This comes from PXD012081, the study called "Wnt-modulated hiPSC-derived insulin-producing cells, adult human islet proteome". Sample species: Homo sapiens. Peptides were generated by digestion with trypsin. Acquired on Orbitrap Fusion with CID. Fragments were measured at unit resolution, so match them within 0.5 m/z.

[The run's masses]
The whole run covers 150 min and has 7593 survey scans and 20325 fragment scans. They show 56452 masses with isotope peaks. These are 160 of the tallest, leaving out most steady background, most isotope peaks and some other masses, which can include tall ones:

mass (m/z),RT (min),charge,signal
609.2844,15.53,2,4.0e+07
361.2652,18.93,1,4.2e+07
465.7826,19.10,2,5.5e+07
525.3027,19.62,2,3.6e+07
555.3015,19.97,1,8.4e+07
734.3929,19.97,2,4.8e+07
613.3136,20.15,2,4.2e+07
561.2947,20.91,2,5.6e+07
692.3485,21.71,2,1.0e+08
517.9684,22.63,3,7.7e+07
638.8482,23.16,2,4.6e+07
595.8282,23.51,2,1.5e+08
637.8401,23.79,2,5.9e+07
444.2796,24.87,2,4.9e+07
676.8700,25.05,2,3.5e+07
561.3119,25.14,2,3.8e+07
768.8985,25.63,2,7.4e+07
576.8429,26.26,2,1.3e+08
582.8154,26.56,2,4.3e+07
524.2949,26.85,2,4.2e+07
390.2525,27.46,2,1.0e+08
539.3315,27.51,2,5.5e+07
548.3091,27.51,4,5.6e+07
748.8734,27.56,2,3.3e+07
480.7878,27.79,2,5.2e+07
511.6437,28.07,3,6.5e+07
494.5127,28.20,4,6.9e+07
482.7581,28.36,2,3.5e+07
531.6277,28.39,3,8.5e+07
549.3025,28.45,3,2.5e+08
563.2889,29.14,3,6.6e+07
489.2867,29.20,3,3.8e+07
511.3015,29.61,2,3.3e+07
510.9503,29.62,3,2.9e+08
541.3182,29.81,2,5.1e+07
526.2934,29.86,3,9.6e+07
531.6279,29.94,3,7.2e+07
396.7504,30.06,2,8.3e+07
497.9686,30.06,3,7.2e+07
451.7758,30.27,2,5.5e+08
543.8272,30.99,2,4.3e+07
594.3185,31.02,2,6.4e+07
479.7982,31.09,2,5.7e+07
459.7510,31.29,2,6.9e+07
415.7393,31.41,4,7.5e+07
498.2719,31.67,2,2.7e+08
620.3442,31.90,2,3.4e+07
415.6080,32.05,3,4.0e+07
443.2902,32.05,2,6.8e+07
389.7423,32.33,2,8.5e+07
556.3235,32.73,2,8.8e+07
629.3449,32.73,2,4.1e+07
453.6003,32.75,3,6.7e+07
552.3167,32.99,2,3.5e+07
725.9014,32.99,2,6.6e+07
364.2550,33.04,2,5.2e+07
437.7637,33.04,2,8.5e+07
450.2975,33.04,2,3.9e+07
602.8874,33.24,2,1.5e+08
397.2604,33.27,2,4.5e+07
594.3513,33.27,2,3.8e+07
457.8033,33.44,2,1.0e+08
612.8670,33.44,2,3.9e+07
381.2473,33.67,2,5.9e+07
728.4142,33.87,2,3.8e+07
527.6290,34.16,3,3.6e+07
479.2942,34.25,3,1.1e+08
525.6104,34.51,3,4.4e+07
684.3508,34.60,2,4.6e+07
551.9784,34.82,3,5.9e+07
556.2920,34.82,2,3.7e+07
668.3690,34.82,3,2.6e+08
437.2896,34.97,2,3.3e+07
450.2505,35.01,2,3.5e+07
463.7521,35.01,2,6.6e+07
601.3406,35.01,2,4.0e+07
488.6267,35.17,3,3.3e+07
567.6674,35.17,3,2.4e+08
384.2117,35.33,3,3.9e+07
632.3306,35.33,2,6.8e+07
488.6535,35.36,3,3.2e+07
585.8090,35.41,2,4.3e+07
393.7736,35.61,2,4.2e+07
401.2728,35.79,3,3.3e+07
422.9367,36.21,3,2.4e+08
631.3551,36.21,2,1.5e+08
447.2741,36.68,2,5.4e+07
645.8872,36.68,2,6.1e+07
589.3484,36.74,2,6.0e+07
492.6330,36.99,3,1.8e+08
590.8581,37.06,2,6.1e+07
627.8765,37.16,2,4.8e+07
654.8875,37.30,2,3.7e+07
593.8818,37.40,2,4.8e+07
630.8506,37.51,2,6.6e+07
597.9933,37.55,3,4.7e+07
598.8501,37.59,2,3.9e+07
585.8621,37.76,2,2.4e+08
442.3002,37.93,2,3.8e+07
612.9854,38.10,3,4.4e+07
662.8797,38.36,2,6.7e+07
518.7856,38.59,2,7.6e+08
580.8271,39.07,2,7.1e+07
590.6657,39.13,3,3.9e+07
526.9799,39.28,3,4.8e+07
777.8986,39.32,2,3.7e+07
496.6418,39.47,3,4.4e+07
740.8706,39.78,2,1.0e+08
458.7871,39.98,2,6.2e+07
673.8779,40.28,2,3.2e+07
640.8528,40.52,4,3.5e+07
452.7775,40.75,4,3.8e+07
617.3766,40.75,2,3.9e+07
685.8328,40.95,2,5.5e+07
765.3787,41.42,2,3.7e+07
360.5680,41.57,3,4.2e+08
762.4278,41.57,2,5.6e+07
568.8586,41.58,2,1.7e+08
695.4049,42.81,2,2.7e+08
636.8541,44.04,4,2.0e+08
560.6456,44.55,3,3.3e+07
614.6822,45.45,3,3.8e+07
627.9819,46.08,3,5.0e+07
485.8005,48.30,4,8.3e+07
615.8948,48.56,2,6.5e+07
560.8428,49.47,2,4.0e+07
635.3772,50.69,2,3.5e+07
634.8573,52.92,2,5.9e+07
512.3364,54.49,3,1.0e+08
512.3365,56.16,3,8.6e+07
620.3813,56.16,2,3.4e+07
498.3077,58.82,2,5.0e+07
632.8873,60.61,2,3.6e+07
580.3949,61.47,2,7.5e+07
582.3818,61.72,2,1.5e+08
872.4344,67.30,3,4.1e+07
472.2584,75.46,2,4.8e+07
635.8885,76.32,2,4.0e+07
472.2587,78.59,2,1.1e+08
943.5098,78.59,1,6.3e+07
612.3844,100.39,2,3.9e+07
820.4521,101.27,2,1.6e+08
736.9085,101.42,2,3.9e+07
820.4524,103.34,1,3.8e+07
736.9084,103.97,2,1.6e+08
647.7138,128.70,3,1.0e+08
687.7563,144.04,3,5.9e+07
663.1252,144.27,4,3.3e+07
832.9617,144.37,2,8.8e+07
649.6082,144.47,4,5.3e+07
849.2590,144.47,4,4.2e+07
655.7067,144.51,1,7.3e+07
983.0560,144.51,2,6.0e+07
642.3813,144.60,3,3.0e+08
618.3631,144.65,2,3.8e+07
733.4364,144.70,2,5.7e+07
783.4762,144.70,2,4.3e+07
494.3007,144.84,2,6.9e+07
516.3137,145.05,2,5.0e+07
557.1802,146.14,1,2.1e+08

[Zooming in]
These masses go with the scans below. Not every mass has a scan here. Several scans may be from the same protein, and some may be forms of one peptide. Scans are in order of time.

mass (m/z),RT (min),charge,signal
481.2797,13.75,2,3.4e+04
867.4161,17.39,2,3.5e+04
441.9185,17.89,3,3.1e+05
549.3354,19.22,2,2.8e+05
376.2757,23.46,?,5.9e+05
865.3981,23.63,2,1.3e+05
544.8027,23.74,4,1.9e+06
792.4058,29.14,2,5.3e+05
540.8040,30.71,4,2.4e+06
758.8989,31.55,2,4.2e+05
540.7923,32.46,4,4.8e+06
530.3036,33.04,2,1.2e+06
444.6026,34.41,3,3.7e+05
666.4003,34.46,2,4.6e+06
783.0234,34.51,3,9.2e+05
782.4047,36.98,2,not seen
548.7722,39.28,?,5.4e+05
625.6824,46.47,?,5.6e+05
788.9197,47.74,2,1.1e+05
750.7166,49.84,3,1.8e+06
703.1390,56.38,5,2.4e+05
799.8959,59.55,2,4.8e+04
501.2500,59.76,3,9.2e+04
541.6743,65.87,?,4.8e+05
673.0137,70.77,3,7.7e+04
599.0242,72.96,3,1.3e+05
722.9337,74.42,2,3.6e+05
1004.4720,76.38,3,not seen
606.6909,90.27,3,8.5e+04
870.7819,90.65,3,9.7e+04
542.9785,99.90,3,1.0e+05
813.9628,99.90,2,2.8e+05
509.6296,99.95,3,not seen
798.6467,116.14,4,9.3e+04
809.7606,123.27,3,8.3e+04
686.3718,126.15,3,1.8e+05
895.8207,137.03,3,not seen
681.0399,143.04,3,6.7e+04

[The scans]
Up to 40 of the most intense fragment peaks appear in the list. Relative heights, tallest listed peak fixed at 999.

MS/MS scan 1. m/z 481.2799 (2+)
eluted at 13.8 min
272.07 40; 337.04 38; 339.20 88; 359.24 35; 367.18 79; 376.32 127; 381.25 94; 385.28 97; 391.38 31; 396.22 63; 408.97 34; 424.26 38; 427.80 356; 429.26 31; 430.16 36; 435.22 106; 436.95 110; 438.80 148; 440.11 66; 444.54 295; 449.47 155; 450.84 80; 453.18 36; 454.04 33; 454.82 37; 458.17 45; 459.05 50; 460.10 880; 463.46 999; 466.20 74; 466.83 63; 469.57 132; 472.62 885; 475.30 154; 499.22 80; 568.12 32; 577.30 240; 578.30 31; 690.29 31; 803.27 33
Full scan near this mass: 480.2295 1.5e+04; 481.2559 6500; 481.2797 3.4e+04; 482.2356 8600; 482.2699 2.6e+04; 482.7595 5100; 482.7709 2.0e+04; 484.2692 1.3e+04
Assignment: [Acetyl]-ASALNSK[TMT6plex], probability 99%
Matched peaks: 463.46 = y2, 472.62 = precursor-H2O++, 577.30 = y3, 376.32 = y1, 385.28 = b4, 381.25 = y5++, 499.22 = b5, 367.18 = b4-H2O, 272.07 = b3, 359.24 = y1-NH3, 578.30 = y3 isotope

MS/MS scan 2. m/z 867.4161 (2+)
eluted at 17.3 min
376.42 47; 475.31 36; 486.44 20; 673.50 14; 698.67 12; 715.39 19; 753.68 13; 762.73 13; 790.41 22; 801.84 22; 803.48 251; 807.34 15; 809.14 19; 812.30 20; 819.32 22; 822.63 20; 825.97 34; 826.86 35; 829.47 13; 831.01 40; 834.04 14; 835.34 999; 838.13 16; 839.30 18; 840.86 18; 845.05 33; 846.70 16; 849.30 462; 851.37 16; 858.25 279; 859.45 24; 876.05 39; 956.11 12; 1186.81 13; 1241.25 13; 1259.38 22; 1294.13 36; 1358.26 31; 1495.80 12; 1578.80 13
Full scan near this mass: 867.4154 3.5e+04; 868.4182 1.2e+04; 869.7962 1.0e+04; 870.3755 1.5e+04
Assignment: [TMT6plex]-QQM[Oxidation]GADGM[Oxidation]YDK[TMT6plex], probability 90%
Matched peaks: 376.42 = y1, 486.44 = b2

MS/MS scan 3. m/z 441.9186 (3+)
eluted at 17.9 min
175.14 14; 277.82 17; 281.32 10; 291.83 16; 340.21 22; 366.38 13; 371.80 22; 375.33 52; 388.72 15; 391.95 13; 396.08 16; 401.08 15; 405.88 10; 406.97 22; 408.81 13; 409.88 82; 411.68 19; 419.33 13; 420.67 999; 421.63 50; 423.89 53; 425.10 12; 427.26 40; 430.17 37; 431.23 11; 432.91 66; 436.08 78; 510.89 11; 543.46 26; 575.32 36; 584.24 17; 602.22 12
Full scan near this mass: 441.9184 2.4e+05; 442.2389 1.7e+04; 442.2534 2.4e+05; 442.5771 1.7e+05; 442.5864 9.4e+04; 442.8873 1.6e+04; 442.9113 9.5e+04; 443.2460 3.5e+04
Assignment: [TMT6plex]-RPVPPPM[Oxidation]ER, probability 90%
Matched peaks: 436.08 = precursor-H2O+++, 575.32 = b8++, 371.80 = y6++, 340.21 = b4++

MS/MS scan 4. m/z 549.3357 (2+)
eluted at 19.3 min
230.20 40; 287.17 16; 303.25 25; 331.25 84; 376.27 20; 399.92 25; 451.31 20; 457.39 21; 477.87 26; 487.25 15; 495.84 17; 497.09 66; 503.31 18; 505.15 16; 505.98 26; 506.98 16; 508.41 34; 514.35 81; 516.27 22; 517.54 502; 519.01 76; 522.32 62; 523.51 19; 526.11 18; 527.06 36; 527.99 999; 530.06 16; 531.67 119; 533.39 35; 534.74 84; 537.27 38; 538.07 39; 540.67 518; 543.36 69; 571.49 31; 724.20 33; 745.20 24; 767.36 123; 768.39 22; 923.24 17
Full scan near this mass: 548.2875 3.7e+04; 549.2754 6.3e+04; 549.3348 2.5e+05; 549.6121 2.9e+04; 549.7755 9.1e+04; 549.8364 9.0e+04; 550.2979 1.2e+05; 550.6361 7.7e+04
Assignment: not identified

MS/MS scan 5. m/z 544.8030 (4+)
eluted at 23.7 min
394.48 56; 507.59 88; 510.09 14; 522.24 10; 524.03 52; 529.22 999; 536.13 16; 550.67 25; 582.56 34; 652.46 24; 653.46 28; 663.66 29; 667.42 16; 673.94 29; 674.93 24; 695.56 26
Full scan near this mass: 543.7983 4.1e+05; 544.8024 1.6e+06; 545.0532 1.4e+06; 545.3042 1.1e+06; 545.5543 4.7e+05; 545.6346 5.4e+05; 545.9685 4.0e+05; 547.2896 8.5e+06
Assignment: [TMT6plex]-K[TMT6plex]AEPEPM[Oxidation]REEEK[TMT6plex], probability 60%; alternatively anything else, probability 40%
Matched peaks: 507.59 = b5++, 394.48 = b3++, 582.56 = y7++, 695.56 = y9++

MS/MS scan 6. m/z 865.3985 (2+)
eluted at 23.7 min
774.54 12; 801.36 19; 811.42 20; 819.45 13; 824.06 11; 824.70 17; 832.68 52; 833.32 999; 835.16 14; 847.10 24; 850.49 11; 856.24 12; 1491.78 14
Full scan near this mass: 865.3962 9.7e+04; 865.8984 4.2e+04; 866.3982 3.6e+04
Assignment: [TMT6plex]-GM[Oxidation]TC[Carbamidomethyl]ASC[Carbamidomethyl]VSNIER, probability 60%; alternatively anything else, probability 40%
Matched peaks: none

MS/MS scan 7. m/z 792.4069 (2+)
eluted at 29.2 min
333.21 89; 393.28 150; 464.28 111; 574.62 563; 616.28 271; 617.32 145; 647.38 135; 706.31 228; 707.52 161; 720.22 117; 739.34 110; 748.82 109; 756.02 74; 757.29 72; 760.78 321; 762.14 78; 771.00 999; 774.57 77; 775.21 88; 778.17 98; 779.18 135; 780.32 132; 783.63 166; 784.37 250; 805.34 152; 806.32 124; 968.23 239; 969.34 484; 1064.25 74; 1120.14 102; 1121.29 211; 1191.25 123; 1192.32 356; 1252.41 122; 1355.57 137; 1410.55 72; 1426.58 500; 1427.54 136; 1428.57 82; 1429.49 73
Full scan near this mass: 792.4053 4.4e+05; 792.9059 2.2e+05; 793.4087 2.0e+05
Assignment: [TMT6plex]-YAGGQVYPGEASR, probability 99%
Matched peaks: 616.28 = y6, 968.23 = b7, 706.31 = b5, 783.63 = precursor-H2O++, 805.34 = b6, 393.28 = b1, 617.32 = y6 isotope, 779.18 = y7, 1191.25 = y12, 464.28 = b2, 333.21 = y3, 762.14 = y7-NH3

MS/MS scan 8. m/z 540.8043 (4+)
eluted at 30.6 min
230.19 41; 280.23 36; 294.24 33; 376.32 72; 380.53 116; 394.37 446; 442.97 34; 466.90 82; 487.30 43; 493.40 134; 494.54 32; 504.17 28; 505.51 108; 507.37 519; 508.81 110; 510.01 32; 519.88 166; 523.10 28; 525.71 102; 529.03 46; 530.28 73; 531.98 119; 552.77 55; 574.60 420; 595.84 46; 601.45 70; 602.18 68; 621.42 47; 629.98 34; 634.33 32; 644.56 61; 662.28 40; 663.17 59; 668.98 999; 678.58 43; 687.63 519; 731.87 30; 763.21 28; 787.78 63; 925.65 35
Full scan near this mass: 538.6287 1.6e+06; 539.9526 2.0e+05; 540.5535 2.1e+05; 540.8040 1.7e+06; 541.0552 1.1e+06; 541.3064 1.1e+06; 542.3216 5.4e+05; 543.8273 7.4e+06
Assignment: [TMT6plex]-K[TMT6plex]AEPEPMREEEK[TMT6plex], probability 99%
Matched peaks: 687.63 = y9++, 507.37 = b5++, 394.37 = b3++, 574.60 = y7++, 505.51 = y2, 525.71 = y11+++ or y6++, 466.90 = b8+++, 376.32 = y1, 621.42 = b7++, 442.97 = b4++

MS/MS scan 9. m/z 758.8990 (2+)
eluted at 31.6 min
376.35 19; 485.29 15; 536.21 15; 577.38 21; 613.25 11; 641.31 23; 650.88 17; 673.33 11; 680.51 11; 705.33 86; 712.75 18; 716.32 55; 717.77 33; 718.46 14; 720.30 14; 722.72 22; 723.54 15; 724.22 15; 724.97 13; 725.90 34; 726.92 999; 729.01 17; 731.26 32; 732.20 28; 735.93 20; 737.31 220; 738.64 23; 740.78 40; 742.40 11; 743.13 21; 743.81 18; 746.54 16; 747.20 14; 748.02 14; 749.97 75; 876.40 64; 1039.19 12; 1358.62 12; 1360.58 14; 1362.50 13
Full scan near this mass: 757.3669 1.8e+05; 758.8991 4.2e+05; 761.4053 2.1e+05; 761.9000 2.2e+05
Assignment: [TMT6plex]-TM[Oxidation]YPGSC[Carbamidomethyl]VK[TMT6plex], probability 90%
Matched peaks: 705.33 = y4-NH3, 749.97 = precursor-H2O++, 876.40 = y6, 738.64 = b4, 641.31 = b3, 722.72 = y4

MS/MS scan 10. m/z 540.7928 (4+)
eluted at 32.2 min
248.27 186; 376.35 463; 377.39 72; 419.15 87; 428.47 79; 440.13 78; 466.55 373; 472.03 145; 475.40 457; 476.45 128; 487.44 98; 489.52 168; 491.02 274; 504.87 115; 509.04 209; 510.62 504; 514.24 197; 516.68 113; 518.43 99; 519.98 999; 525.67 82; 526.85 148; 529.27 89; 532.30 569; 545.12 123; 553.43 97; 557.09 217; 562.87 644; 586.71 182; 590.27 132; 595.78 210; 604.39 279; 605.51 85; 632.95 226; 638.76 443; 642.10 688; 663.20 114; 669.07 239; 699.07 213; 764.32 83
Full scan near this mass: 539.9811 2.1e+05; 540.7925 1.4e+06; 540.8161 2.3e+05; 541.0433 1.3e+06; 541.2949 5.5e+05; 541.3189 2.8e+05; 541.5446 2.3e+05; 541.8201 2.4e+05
Assignment: no reliable match

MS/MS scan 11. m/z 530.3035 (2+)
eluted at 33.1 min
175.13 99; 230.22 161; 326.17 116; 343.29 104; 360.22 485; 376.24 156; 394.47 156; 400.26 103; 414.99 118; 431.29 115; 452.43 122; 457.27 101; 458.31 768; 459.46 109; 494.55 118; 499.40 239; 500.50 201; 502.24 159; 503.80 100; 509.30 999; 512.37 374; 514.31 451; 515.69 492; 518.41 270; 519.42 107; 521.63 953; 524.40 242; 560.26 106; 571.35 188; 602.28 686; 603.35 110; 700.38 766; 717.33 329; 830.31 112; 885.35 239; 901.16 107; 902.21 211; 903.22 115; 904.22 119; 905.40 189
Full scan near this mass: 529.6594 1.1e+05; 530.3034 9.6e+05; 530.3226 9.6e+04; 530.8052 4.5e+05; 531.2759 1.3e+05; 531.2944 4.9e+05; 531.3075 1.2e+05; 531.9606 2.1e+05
Assignment: [TMT6plex]-LDLEGQR, probability 98%
Matched peaks: 521.63 = precursor-H2O++, 458.31 = b2, 700.38 = b4, 602.28 = y5, 360.22 = y3, 717.33 = y6, 885.35 = b6, 571.35 = b3, 603.35 = y5 isotope, 459.46 = b2 isotope, 343.29 = b1, 175.13 = y1

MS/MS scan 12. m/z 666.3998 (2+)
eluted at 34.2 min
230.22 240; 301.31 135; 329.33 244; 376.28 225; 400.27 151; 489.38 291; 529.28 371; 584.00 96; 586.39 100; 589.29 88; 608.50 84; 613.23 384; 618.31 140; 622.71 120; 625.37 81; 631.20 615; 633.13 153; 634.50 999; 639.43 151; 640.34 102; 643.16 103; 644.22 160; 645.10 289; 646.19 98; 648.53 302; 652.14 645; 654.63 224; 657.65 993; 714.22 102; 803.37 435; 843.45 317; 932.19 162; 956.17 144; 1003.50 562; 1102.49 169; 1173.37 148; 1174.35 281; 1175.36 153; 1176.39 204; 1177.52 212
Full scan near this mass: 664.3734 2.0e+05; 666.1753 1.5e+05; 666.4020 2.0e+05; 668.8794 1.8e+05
Assignment: [TMT6plex]-VAEGQELK[TMT6plex], probability 99%
Matched peaks: 657.65 = precursor-H2O++, 1003.50 = y7, 803.37 = y5, 529.28 = b3, 843.45 = b6, 489.38 = y2, 329.33 = b1, 376.28 = y1, 400.27 = b2, 618.31 = y3, 301.31 = a1, 586.39 = b4

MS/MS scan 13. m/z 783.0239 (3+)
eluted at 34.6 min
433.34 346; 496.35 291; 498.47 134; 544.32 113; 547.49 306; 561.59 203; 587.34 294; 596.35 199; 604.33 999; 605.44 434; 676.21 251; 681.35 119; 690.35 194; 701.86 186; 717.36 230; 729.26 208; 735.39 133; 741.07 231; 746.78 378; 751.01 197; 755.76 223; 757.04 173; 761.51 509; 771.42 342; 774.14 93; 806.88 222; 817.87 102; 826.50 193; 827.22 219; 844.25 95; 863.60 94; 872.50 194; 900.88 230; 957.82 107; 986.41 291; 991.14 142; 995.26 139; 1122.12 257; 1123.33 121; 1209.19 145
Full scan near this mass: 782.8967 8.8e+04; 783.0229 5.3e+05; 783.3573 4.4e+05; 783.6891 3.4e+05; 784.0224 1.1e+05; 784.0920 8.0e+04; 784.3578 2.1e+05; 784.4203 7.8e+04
Assignment: [TMT6plex]-QGEN[Deamidated]GQM[Oxidation]MSC[Carbamidomethyl]TC[Carbamidomethyl]LGNGK[TMT6plex], probability 80%; alternatively [TMT6plex]-QGEN[Deamidated]GQMM[Oxidation]SC[Carbamidomethyl]TC[Carbamidomethyl]LGNGK[TMT6plex], probability 10%; alternatively [TMT6plex]-QGENGQ[Deamidated]M[Oxidation]MSC[Carbamidomethyl]TC[Carbamidomethyl]LGNGK[TMT6plex], probability 5%
Matched peaks (first sequence): 604.33 = y4, 433.34 = y2, 547.49 = y3, 587.34 = y4-NH3, 986.41 = b16++ or y16-H2O++, 676.21 = b10-H2O++, 717.36 = y5, 900.88 = b14++, 806.88 = b12-H2O++, 561.59 = b8++ or y8-NH3++, 596.35 = b9-H2O++, 872.50 = b13++, 995.26 = y16++, 544.32 = b3, 957.82 = b15++ or y15-H2O++, 844.25 = b6, 863.60 = b13-H2O++

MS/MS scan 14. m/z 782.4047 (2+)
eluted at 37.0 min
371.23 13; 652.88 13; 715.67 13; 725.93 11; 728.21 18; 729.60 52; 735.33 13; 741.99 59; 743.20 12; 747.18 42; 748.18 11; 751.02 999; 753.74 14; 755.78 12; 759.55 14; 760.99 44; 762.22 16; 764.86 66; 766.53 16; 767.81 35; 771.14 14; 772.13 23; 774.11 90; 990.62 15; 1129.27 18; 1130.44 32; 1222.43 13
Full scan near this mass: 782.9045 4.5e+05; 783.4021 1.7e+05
Assignment: [TMT6plex]-INSVEQNDM[Oxidation]LR, probability 60%; alternatively anything else, probability 40%
Matched peaks: none

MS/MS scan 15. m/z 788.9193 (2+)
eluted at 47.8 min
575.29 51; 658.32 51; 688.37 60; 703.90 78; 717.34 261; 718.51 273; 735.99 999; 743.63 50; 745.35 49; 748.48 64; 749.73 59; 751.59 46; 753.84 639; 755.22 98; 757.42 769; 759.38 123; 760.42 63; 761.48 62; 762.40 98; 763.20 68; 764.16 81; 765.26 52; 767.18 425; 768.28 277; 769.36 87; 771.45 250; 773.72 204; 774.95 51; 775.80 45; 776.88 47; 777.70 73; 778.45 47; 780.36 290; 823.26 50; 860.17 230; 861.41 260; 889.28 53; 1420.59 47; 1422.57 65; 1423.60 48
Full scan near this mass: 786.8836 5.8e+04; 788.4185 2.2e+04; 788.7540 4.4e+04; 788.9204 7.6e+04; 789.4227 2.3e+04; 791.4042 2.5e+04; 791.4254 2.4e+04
Assignment: [TMT6plex]-GC[Carbamidomethyl]QLGDAGTVTLR, probability 90%
Matched peaks: 717.34 = y7 or a5, 860.17 = b6, 688.37 = b4, 889.28 = y9, 575.29 = b3, 745.35 = b5

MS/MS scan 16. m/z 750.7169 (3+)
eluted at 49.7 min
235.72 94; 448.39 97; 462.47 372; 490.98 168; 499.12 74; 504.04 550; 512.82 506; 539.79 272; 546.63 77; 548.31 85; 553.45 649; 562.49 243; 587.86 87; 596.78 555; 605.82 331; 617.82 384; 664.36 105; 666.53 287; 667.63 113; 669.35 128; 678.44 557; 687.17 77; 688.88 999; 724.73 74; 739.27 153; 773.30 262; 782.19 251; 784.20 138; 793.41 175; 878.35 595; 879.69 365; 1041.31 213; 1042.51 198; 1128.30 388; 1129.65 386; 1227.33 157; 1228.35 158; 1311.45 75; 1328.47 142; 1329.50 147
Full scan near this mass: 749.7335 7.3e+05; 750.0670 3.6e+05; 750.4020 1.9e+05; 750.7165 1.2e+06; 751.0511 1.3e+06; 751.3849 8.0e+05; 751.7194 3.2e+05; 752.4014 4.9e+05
Assignment: [TMT6plex]-ASSAAAPHTVSYPDNLTYR, probability 99%
Matched peaks: 878.35 = y7, 1128.30 = y9, 605.82 = b11++, 666.53 = y5, 773.30 = y13-NH3++ or y13-H2O++, 782.19 = y13++, 1041.31 = y8, 1227.33 = y10, 1329.50 = y11 isotope, 1328.47 = y11, 667.63 = y5 isotope, 687.17 = b12++, 1311.45 = y11-NH3

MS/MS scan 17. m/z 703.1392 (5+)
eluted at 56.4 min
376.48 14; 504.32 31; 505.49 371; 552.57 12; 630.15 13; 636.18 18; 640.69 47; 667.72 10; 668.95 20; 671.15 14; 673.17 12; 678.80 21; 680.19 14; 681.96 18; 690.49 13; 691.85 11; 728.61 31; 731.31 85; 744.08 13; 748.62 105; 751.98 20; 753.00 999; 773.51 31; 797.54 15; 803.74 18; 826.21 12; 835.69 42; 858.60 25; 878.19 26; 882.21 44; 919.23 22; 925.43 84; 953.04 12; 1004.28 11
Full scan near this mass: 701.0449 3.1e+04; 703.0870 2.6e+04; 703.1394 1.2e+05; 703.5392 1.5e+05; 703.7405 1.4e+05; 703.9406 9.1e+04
Assignment: [TMT6plex]-C[Carbamidomethyl]DPHEATC[Carbamidomethyl]YDDGK[TMT6plex]TYHVGEQWQK[TMT6plex], probability 99%
Matched peaks: 753.00 = y10++, 505.49 = b2, 925.43 = y19+++, 640.69 = y12+++, 504.32 = y2, 858.60 = y17+++

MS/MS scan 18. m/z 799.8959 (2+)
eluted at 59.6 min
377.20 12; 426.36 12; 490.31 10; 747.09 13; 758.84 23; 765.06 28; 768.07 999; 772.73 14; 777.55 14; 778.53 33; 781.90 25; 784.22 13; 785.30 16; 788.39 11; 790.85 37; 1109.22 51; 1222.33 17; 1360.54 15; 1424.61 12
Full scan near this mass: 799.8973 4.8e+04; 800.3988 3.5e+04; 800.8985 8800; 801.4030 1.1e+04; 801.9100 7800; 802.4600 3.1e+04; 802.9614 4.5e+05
Assignment: [TMT6plex]-M[Oxidation]LPYGC[Carbamidomethyl]LATGDR, probability 90%
Matched peaks: 1109.22 = y10, 790.85 = precursor-H2O++, 1424.61 = b11, 377.20 = b1, 490.31 = b2

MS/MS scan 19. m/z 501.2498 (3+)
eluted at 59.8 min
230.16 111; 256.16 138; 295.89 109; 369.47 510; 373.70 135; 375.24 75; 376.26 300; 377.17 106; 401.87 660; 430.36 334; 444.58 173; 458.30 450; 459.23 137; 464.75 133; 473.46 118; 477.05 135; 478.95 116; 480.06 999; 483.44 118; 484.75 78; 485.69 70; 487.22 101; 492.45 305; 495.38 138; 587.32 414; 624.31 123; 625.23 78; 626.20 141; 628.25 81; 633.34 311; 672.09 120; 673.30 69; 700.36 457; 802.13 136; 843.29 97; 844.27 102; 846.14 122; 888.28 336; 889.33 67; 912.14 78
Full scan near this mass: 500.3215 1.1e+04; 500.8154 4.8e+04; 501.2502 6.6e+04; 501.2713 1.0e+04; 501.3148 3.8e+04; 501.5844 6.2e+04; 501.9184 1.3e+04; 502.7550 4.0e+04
Assignment: [TMT6plex]-DLELPDMHM[Oxidation]R, probability 95%
Matched peaks: 401.87 = y6++, 700.36 = b4, 458.30 = b2 or y7++, 587.32 = b3, 430.36 = a2, 495.38 = precursor-H2O+++, 459.23 = y3, 295.89 = y4++

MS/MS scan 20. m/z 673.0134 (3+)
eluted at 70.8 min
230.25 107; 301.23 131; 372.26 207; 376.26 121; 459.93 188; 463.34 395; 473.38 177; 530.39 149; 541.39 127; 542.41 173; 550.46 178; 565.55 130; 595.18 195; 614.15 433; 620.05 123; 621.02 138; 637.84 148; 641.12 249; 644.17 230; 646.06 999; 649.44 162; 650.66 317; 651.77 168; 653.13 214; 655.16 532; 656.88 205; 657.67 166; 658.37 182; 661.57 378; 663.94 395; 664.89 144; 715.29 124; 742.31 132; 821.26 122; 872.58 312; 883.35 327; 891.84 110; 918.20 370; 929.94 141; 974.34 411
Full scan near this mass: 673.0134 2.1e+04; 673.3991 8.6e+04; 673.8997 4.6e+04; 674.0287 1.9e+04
Assignment: [TMT6plex]-AIQISQQTPYWHC[Carbamidomethyl]R, probability 99%
Matched peaks: 655.16 = b4, 918.20 = y6, 641.12 = y4-NH3, 459.93 = y6++, 658.37 = y4, 550.46 = b8++, 542.41 = b3, 742.31 = b5, 301.23 = b1, 541.39 = b8-H2O++, 821.26 = y5

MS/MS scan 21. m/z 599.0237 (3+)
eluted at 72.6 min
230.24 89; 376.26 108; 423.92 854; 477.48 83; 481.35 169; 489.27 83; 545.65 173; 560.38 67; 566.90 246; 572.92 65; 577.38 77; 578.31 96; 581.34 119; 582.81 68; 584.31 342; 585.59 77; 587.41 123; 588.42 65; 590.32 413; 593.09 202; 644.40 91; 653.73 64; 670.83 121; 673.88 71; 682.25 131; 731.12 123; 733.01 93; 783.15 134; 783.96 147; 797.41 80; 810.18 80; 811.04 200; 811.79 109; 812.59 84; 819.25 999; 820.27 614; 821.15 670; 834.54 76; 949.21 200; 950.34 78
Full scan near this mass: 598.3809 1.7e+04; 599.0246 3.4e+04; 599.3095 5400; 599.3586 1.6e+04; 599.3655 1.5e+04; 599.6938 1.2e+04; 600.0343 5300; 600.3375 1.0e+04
Assignment: [TMT6plex]-TTSWEDK[TMT6plex]LK[TMT6plex], probability 99%
Matched peaks: 423.92 = y3++, 593.09 = precursor-H2O+++, 545.65 = y5++, 481.35 = y4++, 682.25 = y7++, 376.26 = y1, 733.01 = y8++, 489.27 = y2, 834.54 = b5, 653.73 = b7++

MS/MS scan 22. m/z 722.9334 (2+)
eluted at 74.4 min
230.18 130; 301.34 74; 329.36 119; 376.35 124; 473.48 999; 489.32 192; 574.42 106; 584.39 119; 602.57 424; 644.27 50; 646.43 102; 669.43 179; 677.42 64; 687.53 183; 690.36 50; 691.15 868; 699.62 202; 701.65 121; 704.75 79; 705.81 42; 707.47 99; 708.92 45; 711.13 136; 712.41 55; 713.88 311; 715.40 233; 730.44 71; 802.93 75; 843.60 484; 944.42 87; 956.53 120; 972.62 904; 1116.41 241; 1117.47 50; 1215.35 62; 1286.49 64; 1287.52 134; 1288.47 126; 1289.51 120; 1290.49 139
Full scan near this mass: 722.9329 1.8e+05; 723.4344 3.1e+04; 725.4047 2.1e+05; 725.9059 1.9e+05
Assignment: [TMT6plex]-VC[Carbamidomethyl]LIQEPK[TMT6plex], probability 99%
Matched peaks: 473.48 = y2, 972.62 = b6, 843.60 = y5, 602.57 = y3 or b3, 713.88 = precursor-H2O++, 1116.41 = y7, 715.40 = b4, 489.32 = b2, 687.53 = a4, 376.35 = y1, 956.53 = y6, 329.36 = b1, 584.39 = b3-H2O or y3-H2O, 574.42 = a3, 301.34 = a1, 730.44 = y4, 712.41 = y4-H2O, 1117.47 = y7 isotope

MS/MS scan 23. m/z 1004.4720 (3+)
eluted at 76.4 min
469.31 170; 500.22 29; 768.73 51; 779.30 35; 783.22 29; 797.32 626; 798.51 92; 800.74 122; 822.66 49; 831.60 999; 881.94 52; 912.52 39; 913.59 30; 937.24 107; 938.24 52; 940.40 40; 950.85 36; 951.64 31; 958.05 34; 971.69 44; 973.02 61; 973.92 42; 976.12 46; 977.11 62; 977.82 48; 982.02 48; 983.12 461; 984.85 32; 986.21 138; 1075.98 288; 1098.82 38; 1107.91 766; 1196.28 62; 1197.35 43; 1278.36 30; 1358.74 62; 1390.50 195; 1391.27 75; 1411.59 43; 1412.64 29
Assignment: [TMT6plex]-NRQPPDSGPM[Oxidation]C[Carbamidomethyl]DLLWSDPQPQN[Deamidated]GR, probability 75%; alternatively [TMT6plex]-NRQPPDSGP[Oxidation]MC[Carbamidomethyl]DLLWSDPQPQN[Deamidated]GR, probability 5%; alternatively anything else, probability 20%
Matched peaks (first sequence): 1107.91 = b17++, 797.32 = y7, 1390.50 = b22++, 469.31 = b6++, 986.21 = y17-NH3++, 800.74 = b12++, 937.24 = b6, 798.51 = y7 isotope, 938.24 = b6 isotope, 1411.59 = y12, 912.52 = y8, 779.30 = y7-H2O, 1412.64 = y12 isotope, 500.22 = b2

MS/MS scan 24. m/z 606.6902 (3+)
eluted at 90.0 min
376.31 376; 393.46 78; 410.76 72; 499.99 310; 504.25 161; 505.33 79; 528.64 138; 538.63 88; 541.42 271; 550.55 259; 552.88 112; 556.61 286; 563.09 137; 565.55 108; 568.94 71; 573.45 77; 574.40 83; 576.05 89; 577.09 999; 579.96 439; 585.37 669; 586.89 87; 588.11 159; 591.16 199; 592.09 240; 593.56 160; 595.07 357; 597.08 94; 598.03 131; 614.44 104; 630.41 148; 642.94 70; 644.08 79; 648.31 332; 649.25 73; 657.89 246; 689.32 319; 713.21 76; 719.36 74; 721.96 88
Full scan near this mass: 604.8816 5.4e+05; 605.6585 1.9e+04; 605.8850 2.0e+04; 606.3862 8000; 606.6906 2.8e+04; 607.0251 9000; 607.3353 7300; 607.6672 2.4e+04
Assignment: [TMT6plex]-M[Oxidation]AGAIPLVTAGSQK[TMT6plex], probability 99%
Matched peaks: 376.31 = y1, 648.31 = y4, 689.32 = b5, 499.99 = b8++, 541.42 = b9-H2O++, 550.55 = b9++, 657.89 = b12++ or y11++, 591.16 = y3, 504.25 = y2, 565.55 = y9++, 614.44 = b11++, 719.36 = y5, 649.25 = y4 isotope, 410.76 = y6++

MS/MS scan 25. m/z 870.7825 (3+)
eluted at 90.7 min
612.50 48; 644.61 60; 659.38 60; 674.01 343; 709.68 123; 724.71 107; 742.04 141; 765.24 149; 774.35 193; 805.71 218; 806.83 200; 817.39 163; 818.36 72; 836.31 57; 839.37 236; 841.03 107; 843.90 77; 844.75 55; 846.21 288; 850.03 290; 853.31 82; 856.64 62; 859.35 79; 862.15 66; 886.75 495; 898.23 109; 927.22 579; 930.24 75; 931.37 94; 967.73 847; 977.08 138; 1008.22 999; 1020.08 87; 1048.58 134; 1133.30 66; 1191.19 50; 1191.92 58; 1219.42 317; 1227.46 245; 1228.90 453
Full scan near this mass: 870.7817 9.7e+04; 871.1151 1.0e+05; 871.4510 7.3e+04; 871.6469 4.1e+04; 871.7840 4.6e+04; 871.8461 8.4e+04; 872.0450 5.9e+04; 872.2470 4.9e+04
Assignment: [TMT6plex]-TQAESALC[Carbamidomethyl]QMQLETEK[TMT6plex]ER, probability 90%
Matched peaks: 817.39 = b6, 841.03 = y11++, 818.36 = b6 isotope, 659.38 = b4

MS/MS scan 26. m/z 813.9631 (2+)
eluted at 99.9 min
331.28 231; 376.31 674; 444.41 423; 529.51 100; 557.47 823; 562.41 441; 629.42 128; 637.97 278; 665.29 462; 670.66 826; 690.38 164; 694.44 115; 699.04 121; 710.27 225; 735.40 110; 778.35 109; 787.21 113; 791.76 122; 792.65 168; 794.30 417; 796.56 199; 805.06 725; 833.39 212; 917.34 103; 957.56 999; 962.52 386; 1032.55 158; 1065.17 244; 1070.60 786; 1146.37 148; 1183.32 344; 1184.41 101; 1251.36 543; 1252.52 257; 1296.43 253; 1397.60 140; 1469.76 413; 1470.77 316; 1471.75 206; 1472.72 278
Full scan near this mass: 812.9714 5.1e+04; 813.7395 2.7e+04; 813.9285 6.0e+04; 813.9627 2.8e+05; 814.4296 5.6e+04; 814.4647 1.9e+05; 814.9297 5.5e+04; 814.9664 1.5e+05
Assignment: [TMT6plex]-TLLLYEC[Carbamidomethyl]EK[TMT6plex], probability 99%
Matched peaks: 957.56 = y5, 670.66 = b4, 557.47 = b3, 1070.60 = y6, 805.06 = precursor-H2O++, 376.31 = y1, 665.29 = y3, 444.41 = b2, 794.30 = y4, 962.52 = b6, 1183.32 = y7, 1296.43 = y8, 331.28 = b1, 833.39 = b5, 1184.41 = y7 isotope, 529.51 = a3

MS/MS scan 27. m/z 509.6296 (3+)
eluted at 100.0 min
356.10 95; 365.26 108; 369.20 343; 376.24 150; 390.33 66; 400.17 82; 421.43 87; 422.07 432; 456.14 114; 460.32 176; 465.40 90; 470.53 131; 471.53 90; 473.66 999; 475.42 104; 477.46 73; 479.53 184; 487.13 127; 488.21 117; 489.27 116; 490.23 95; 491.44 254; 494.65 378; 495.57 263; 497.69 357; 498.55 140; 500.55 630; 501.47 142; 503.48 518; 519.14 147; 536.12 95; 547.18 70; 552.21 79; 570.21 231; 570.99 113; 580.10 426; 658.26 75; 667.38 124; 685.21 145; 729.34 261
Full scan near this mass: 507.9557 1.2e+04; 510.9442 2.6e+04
Assignment: [TMT6plex]-LTLTALDGGSPPR, probability 99%
Matched peaks: 503.48 = precursor-H2O+++, 422.07 = b6++, 580.10 = b10++, 369.20 = y3, 729.34 = b5, 570.21 = y6, 685.21 = y7, 456.14 = y4, 536.12 = b9++, 552.21 = y6-H2O, 658.26 = b4

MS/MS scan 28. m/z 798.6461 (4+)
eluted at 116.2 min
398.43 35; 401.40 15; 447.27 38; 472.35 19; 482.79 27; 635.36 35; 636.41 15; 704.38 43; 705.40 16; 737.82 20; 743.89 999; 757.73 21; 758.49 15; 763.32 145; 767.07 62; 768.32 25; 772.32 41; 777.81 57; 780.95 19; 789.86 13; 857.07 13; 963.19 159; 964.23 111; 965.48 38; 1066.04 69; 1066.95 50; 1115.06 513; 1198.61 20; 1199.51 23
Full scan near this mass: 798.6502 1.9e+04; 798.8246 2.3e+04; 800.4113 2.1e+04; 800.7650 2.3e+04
Assignment: [TMT6plex]-EIYC[Carbamidomethyl]PAPPQIDNGIIQGERDHYGYR picked at isotope +1, probability 80%; alternatively [TMT6plex]-EIYC[Carbamidomethyl]PAPPQIDN[Deamidated]GIIQGERDHYGYR, probability 5%
Matched peaks (first sequence): 963.19 = b6, 964.23 = b6 isotope, 1066.04 = y18++, 767.07 = y20+++, 635.36 = b3, 472.35 = b2, 636.41 = b3 isotope

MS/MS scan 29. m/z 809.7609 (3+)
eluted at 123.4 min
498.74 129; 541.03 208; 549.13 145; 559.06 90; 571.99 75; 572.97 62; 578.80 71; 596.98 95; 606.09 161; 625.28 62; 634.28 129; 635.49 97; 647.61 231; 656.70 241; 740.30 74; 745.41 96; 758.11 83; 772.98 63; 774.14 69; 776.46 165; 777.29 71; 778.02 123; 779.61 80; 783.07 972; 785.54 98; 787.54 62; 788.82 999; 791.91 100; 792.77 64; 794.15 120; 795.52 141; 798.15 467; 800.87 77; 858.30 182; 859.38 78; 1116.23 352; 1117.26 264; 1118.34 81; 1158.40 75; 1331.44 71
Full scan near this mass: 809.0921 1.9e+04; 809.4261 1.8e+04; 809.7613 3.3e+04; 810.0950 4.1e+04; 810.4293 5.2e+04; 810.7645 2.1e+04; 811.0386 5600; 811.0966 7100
Assignment: [TMT6plex]-LM[Oxidation]AALLHTNTPSINQELC[Carbamidomethyl]R, probability 90%
Matched peaks: 1116.23 = y9, 1117.26 = y9 isotope, 656.70 = b10++, 647.61 = b10-H2O++ or b10-NH3++, 858.30 = b6, 606.09 = b9++, 549.13 = b8++, 785.54 = y13++, 745.41 = b5, 559.06 = y4-H2O or y9++, 859.38 = b6 isotope, 1331.44 = y11

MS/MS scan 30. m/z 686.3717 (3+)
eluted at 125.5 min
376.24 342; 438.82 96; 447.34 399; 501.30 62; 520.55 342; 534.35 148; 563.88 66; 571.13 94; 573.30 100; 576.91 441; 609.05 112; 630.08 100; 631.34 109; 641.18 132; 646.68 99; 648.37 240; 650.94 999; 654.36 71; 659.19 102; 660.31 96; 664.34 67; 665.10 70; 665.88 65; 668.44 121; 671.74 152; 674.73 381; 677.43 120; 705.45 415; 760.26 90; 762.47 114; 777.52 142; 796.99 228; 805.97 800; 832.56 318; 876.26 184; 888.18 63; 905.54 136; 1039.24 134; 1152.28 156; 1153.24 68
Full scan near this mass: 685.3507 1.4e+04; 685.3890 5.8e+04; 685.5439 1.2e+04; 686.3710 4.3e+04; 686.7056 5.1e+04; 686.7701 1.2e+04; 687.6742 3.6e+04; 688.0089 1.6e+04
Assignment: [TMT6plex]-ISEGLM[Oxidation]YLQENSAK[TMT6plex], probability 99%
Matched peaks: 805.97 = b12++, 576.91 = b8++, 705.45 = b10++, 447.34 = y2, 376.24 = y1, 520.55 = b7++, 832.56 = b13-H2O++, 648.37 = y4, 796.99 = b12-H2O++, 876.26 = b6, 534.35 = y3, 777.52 = y5, 905.54 = y6, 641.18 = b9++, 762.47 = b11++, 631.34 = y4-NH3, 438.82 = b6++, 665.10 = y9++

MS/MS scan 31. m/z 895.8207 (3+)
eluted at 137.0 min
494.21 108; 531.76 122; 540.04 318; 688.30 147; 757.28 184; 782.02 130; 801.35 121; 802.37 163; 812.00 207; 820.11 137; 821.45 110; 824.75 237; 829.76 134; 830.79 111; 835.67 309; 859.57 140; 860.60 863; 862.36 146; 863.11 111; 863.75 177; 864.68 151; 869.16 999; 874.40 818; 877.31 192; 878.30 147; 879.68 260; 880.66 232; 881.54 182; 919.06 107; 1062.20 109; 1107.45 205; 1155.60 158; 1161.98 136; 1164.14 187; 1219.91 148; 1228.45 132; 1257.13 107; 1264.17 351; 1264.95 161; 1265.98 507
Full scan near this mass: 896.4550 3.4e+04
Assignment: [TMT6plex]-EISELNETFLSDSEK[TMT6plex]EK[TMT6plex], probability 99%
Matched peaks: 540.04 = y5++, 1107.45 = y15++, 1164.14 = y16++, 688.30 = b4, 862.36 = y3, 801.35 = b5, 821.45 = y10++

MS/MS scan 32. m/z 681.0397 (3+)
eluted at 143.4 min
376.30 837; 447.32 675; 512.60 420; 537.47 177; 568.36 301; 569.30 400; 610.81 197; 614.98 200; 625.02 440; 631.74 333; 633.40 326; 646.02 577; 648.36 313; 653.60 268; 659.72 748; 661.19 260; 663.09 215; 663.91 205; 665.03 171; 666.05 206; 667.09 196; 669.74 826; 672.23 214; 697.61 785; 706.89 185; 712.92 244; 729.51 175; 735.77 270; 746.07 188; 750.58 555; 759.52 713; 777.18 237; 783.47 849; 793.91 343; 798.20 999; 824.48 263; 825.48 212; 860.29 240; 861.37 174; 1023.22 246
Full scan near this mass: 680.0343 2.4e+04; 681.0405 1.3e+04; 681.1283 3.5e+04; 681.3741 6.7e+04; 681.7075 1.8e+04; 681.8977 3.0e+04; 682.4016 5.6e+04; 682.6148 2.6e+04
Relative to scan 30, this peptide measures about 16.00 Da lighter. Shared peaks include that scan's y1, y2 and y4. Moved by the same mass, divided by the ion's charge: that scan's b7++ to 512.60, b8++ to 569.30, b10++ to 697.61, b12++ to 798.20.
Assignment: [TMT6plex]-ISEGLMYLQENSAK[TMT6plex], probability 99%
Matched peaks: 798.20 = b12++, 376.30 = y1, 697.61 = b10++, 447.32 = y2, 512.60 = b7++, 569.30 = b8++, 648.36 = y4, 824.48 = b13-H2O++, 729.51 = b5

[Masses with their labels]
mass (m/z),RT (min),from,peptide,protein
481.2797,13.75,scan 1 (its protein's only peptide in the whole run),[Acetyl]-ASALNSK[TMT6plex],FAM184B (rests on one peptide)
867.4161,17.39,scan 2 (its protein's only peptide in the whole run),[TMT6plex]-QQM[Oxidation]GADGM[Oxidation]YDK[TMT6plex],PAX6 (rests on one peptide)
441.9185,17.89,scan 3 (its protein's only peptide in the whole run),[TMT6plex]-RPVPPPM[Oxidation]ER,FUT11 (rests on one peptide)
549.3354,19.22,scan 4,no label,-
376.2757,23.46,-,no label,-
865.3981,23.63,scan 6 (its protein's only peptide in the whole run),[TMT6plex]-GM[Oxidation]TC[Carbamidomethyl]ASC[Carbamidomethyl]VSNIER (uncertain),"ATP7B, if the peptide is right (rests on one peptide)"
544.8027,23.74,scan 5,[TMT6plex]-K[TMT6plex]AEPEPM[Oxidation]REEEK[TMT6plex] (uncertain),"SUGP2, if the peptide is right"
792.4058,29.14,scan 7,[TMT6plex]-YAGGQVYPGEASR,PRDX4
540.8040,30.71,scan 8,[TMT6plex]-K[TMT6plex]AEPEPMREEEK[TMT6plex],SUGP2
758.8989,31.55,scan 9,[TMT6plex]-TM[Oxidation]YPGSC[Carbamidomethyl]VK[TMT6plex],AKAP9
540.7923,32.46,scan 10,no label,-
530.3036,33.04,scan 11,[TMT6plex]-LDLEGQR,AKAP9
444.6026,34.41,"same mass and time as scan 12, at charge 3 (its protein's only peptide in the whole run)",[TMT6plex]-VAEGQELK[TMT6plex],TM7SF2 (rests on one peptide)
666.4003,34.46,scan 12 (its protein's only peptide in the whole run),[TMT6plex]-VAEGQELK[TMT6plex],TM7SF2 (rests on one peptide)
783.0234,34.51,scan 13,[TMT6plex]-QGEN[Deamidated]GQM[Oxidation]MSC[Carbamidomethyl]TC[Carbamidomethyl]LGNGK[TMT6plex] (site uncertain),FN1
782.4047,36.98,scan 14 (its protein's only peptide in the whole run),[TMT6plex]-INSVEQNDM[Oxidation]LR (uncertain),"SLC9A7, if the peptide is right (rests on one peptide)"
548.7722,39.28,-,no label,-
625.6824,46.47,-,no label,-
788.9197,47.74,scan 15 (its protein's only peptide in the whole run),[TMT6plex]-GC[Carbamidomethyl]QLGDAGTVTLR,OBSL1 (rests on one peptide)
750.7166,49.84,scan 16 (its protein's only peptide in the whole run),[TMT6plex]-ASSAAAPHTVSYPDNLTYR,DGAT1 (rests on one peptide)
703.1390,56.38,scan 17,[TMT6plex]-C[Carbamidomethyl]DPHEATC[Carbamidomethyl]YDDGK[TMT6plex]TYHVGEQWQK[TMT6plex],FN1
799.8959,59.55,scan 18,[TMT6plex]-M[Oxidation]LPYGC[Carbamidomethyl]LATGDR,PIK3CB
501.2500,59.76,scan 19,[TMT6plex]-DLELPDMHM[Oxidation]R,PHC2
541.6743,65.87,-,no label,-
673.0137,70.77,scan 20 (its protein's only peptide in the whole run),[TMT6plex]-AIQISQQTPYWHC[Carbamidomethyl]R,MAU2 (rests on one peptide)
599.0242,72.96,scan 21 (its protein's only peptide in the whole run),[TMT6plex]-TTSWEDK[TMT6plex]LK[TMT6plex],URB2 (rests on one peptide)
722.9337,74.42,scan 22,[TMT6plex]-VC[Carbamidomethyl]LIQEPK[TMT6plex],SUGP2
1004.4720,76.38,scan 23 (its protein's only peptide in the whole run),[TMT6plex]-NRQPPDSGPM[Oxidation]C[Carbamidomethyl]DLLWSDPQPQN[Deamidated]GR (uncertain),"PPP5C, if the peptide is right (rests on one peptide)"
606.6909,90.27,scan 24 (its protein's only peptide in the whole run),[TMT6plex]-M[Oxidation]AGAIPLVTAGSQK[TMT6plex],TP53I3 (rests on one peptide)
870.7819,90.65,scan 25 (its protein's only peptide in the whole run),[TMT6plex]-TQAESALC[Carbamidomethyl]QMQLETEK[TMT6plex]ER,CEP250 (rests on one peptide)
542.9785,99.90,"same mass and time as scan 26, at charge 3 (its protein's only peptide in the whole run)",[TMT6plex]-TLLLYEC[Carbamidomethyl]EK[TMT6plex],MAB21L2 (rests on one peptide)
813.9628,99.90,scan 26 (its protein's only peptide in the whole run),[TMT6plex]-TLLLYEC[Carbamidomethyl]EK[TMT6plex],MAB21L2 (rests on one peptide)
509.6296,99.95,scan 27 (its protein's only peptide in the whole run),[TMT6plex]-LTLTALDGGSPPR,PCDHB2 (or a close relative) (rests on one peptide)
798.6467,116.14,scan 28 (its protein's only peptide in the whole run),[TMT6plex]-EIYC[Carbamidomethyl]PAPPQIDNGIIQGERDHYGYR picked at isotope +1 (uncertain),CD55 (rests on one peptide)
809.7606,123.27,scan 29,[TMT6plex]-LM[Oxidation]AALLHTNTPSINQELC[Carbamidomethyl]R,PPP6R2
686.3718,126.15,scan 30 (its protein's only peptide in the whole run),[TMT6plex]-ISEGLM[Oxidation]YLQENSAK[TMT6plex],GPC2 (rests on one peptide)
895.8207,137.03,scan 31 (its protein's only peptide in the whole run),[TMT6plex]-EISELNETFLSDSEK[TMT6plex]EK[TMT6plex],GCC2 (rests on one peptide)
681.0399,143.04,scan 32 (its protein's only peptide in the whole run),[TMT6plex]-ISEGLMYLQENSAK[TMT6plex],GPC2 (rests on one peptide)

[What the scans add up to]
- Scans 8 and 22: 2 peptides of SURP and G-patch domain-containing protein 2 (SUGP2, Q8IX01). These scans cover residues 546-557 and 969-976 of its 1082 residues. Scan 5 may belong here too.
- Scans 9 and 11: 2 peptides of A-kinase anchor protein 9 (AKAP9, Q99996). These scans cover residues 1399-1407 and 3429-3435 of its 3907 residues.
- Scans 13 and 17: 2 peptides of Fibronectin (FN1, P02751). These scans cover residues 2358-2374 and 2379-2401 of its 2477 residues.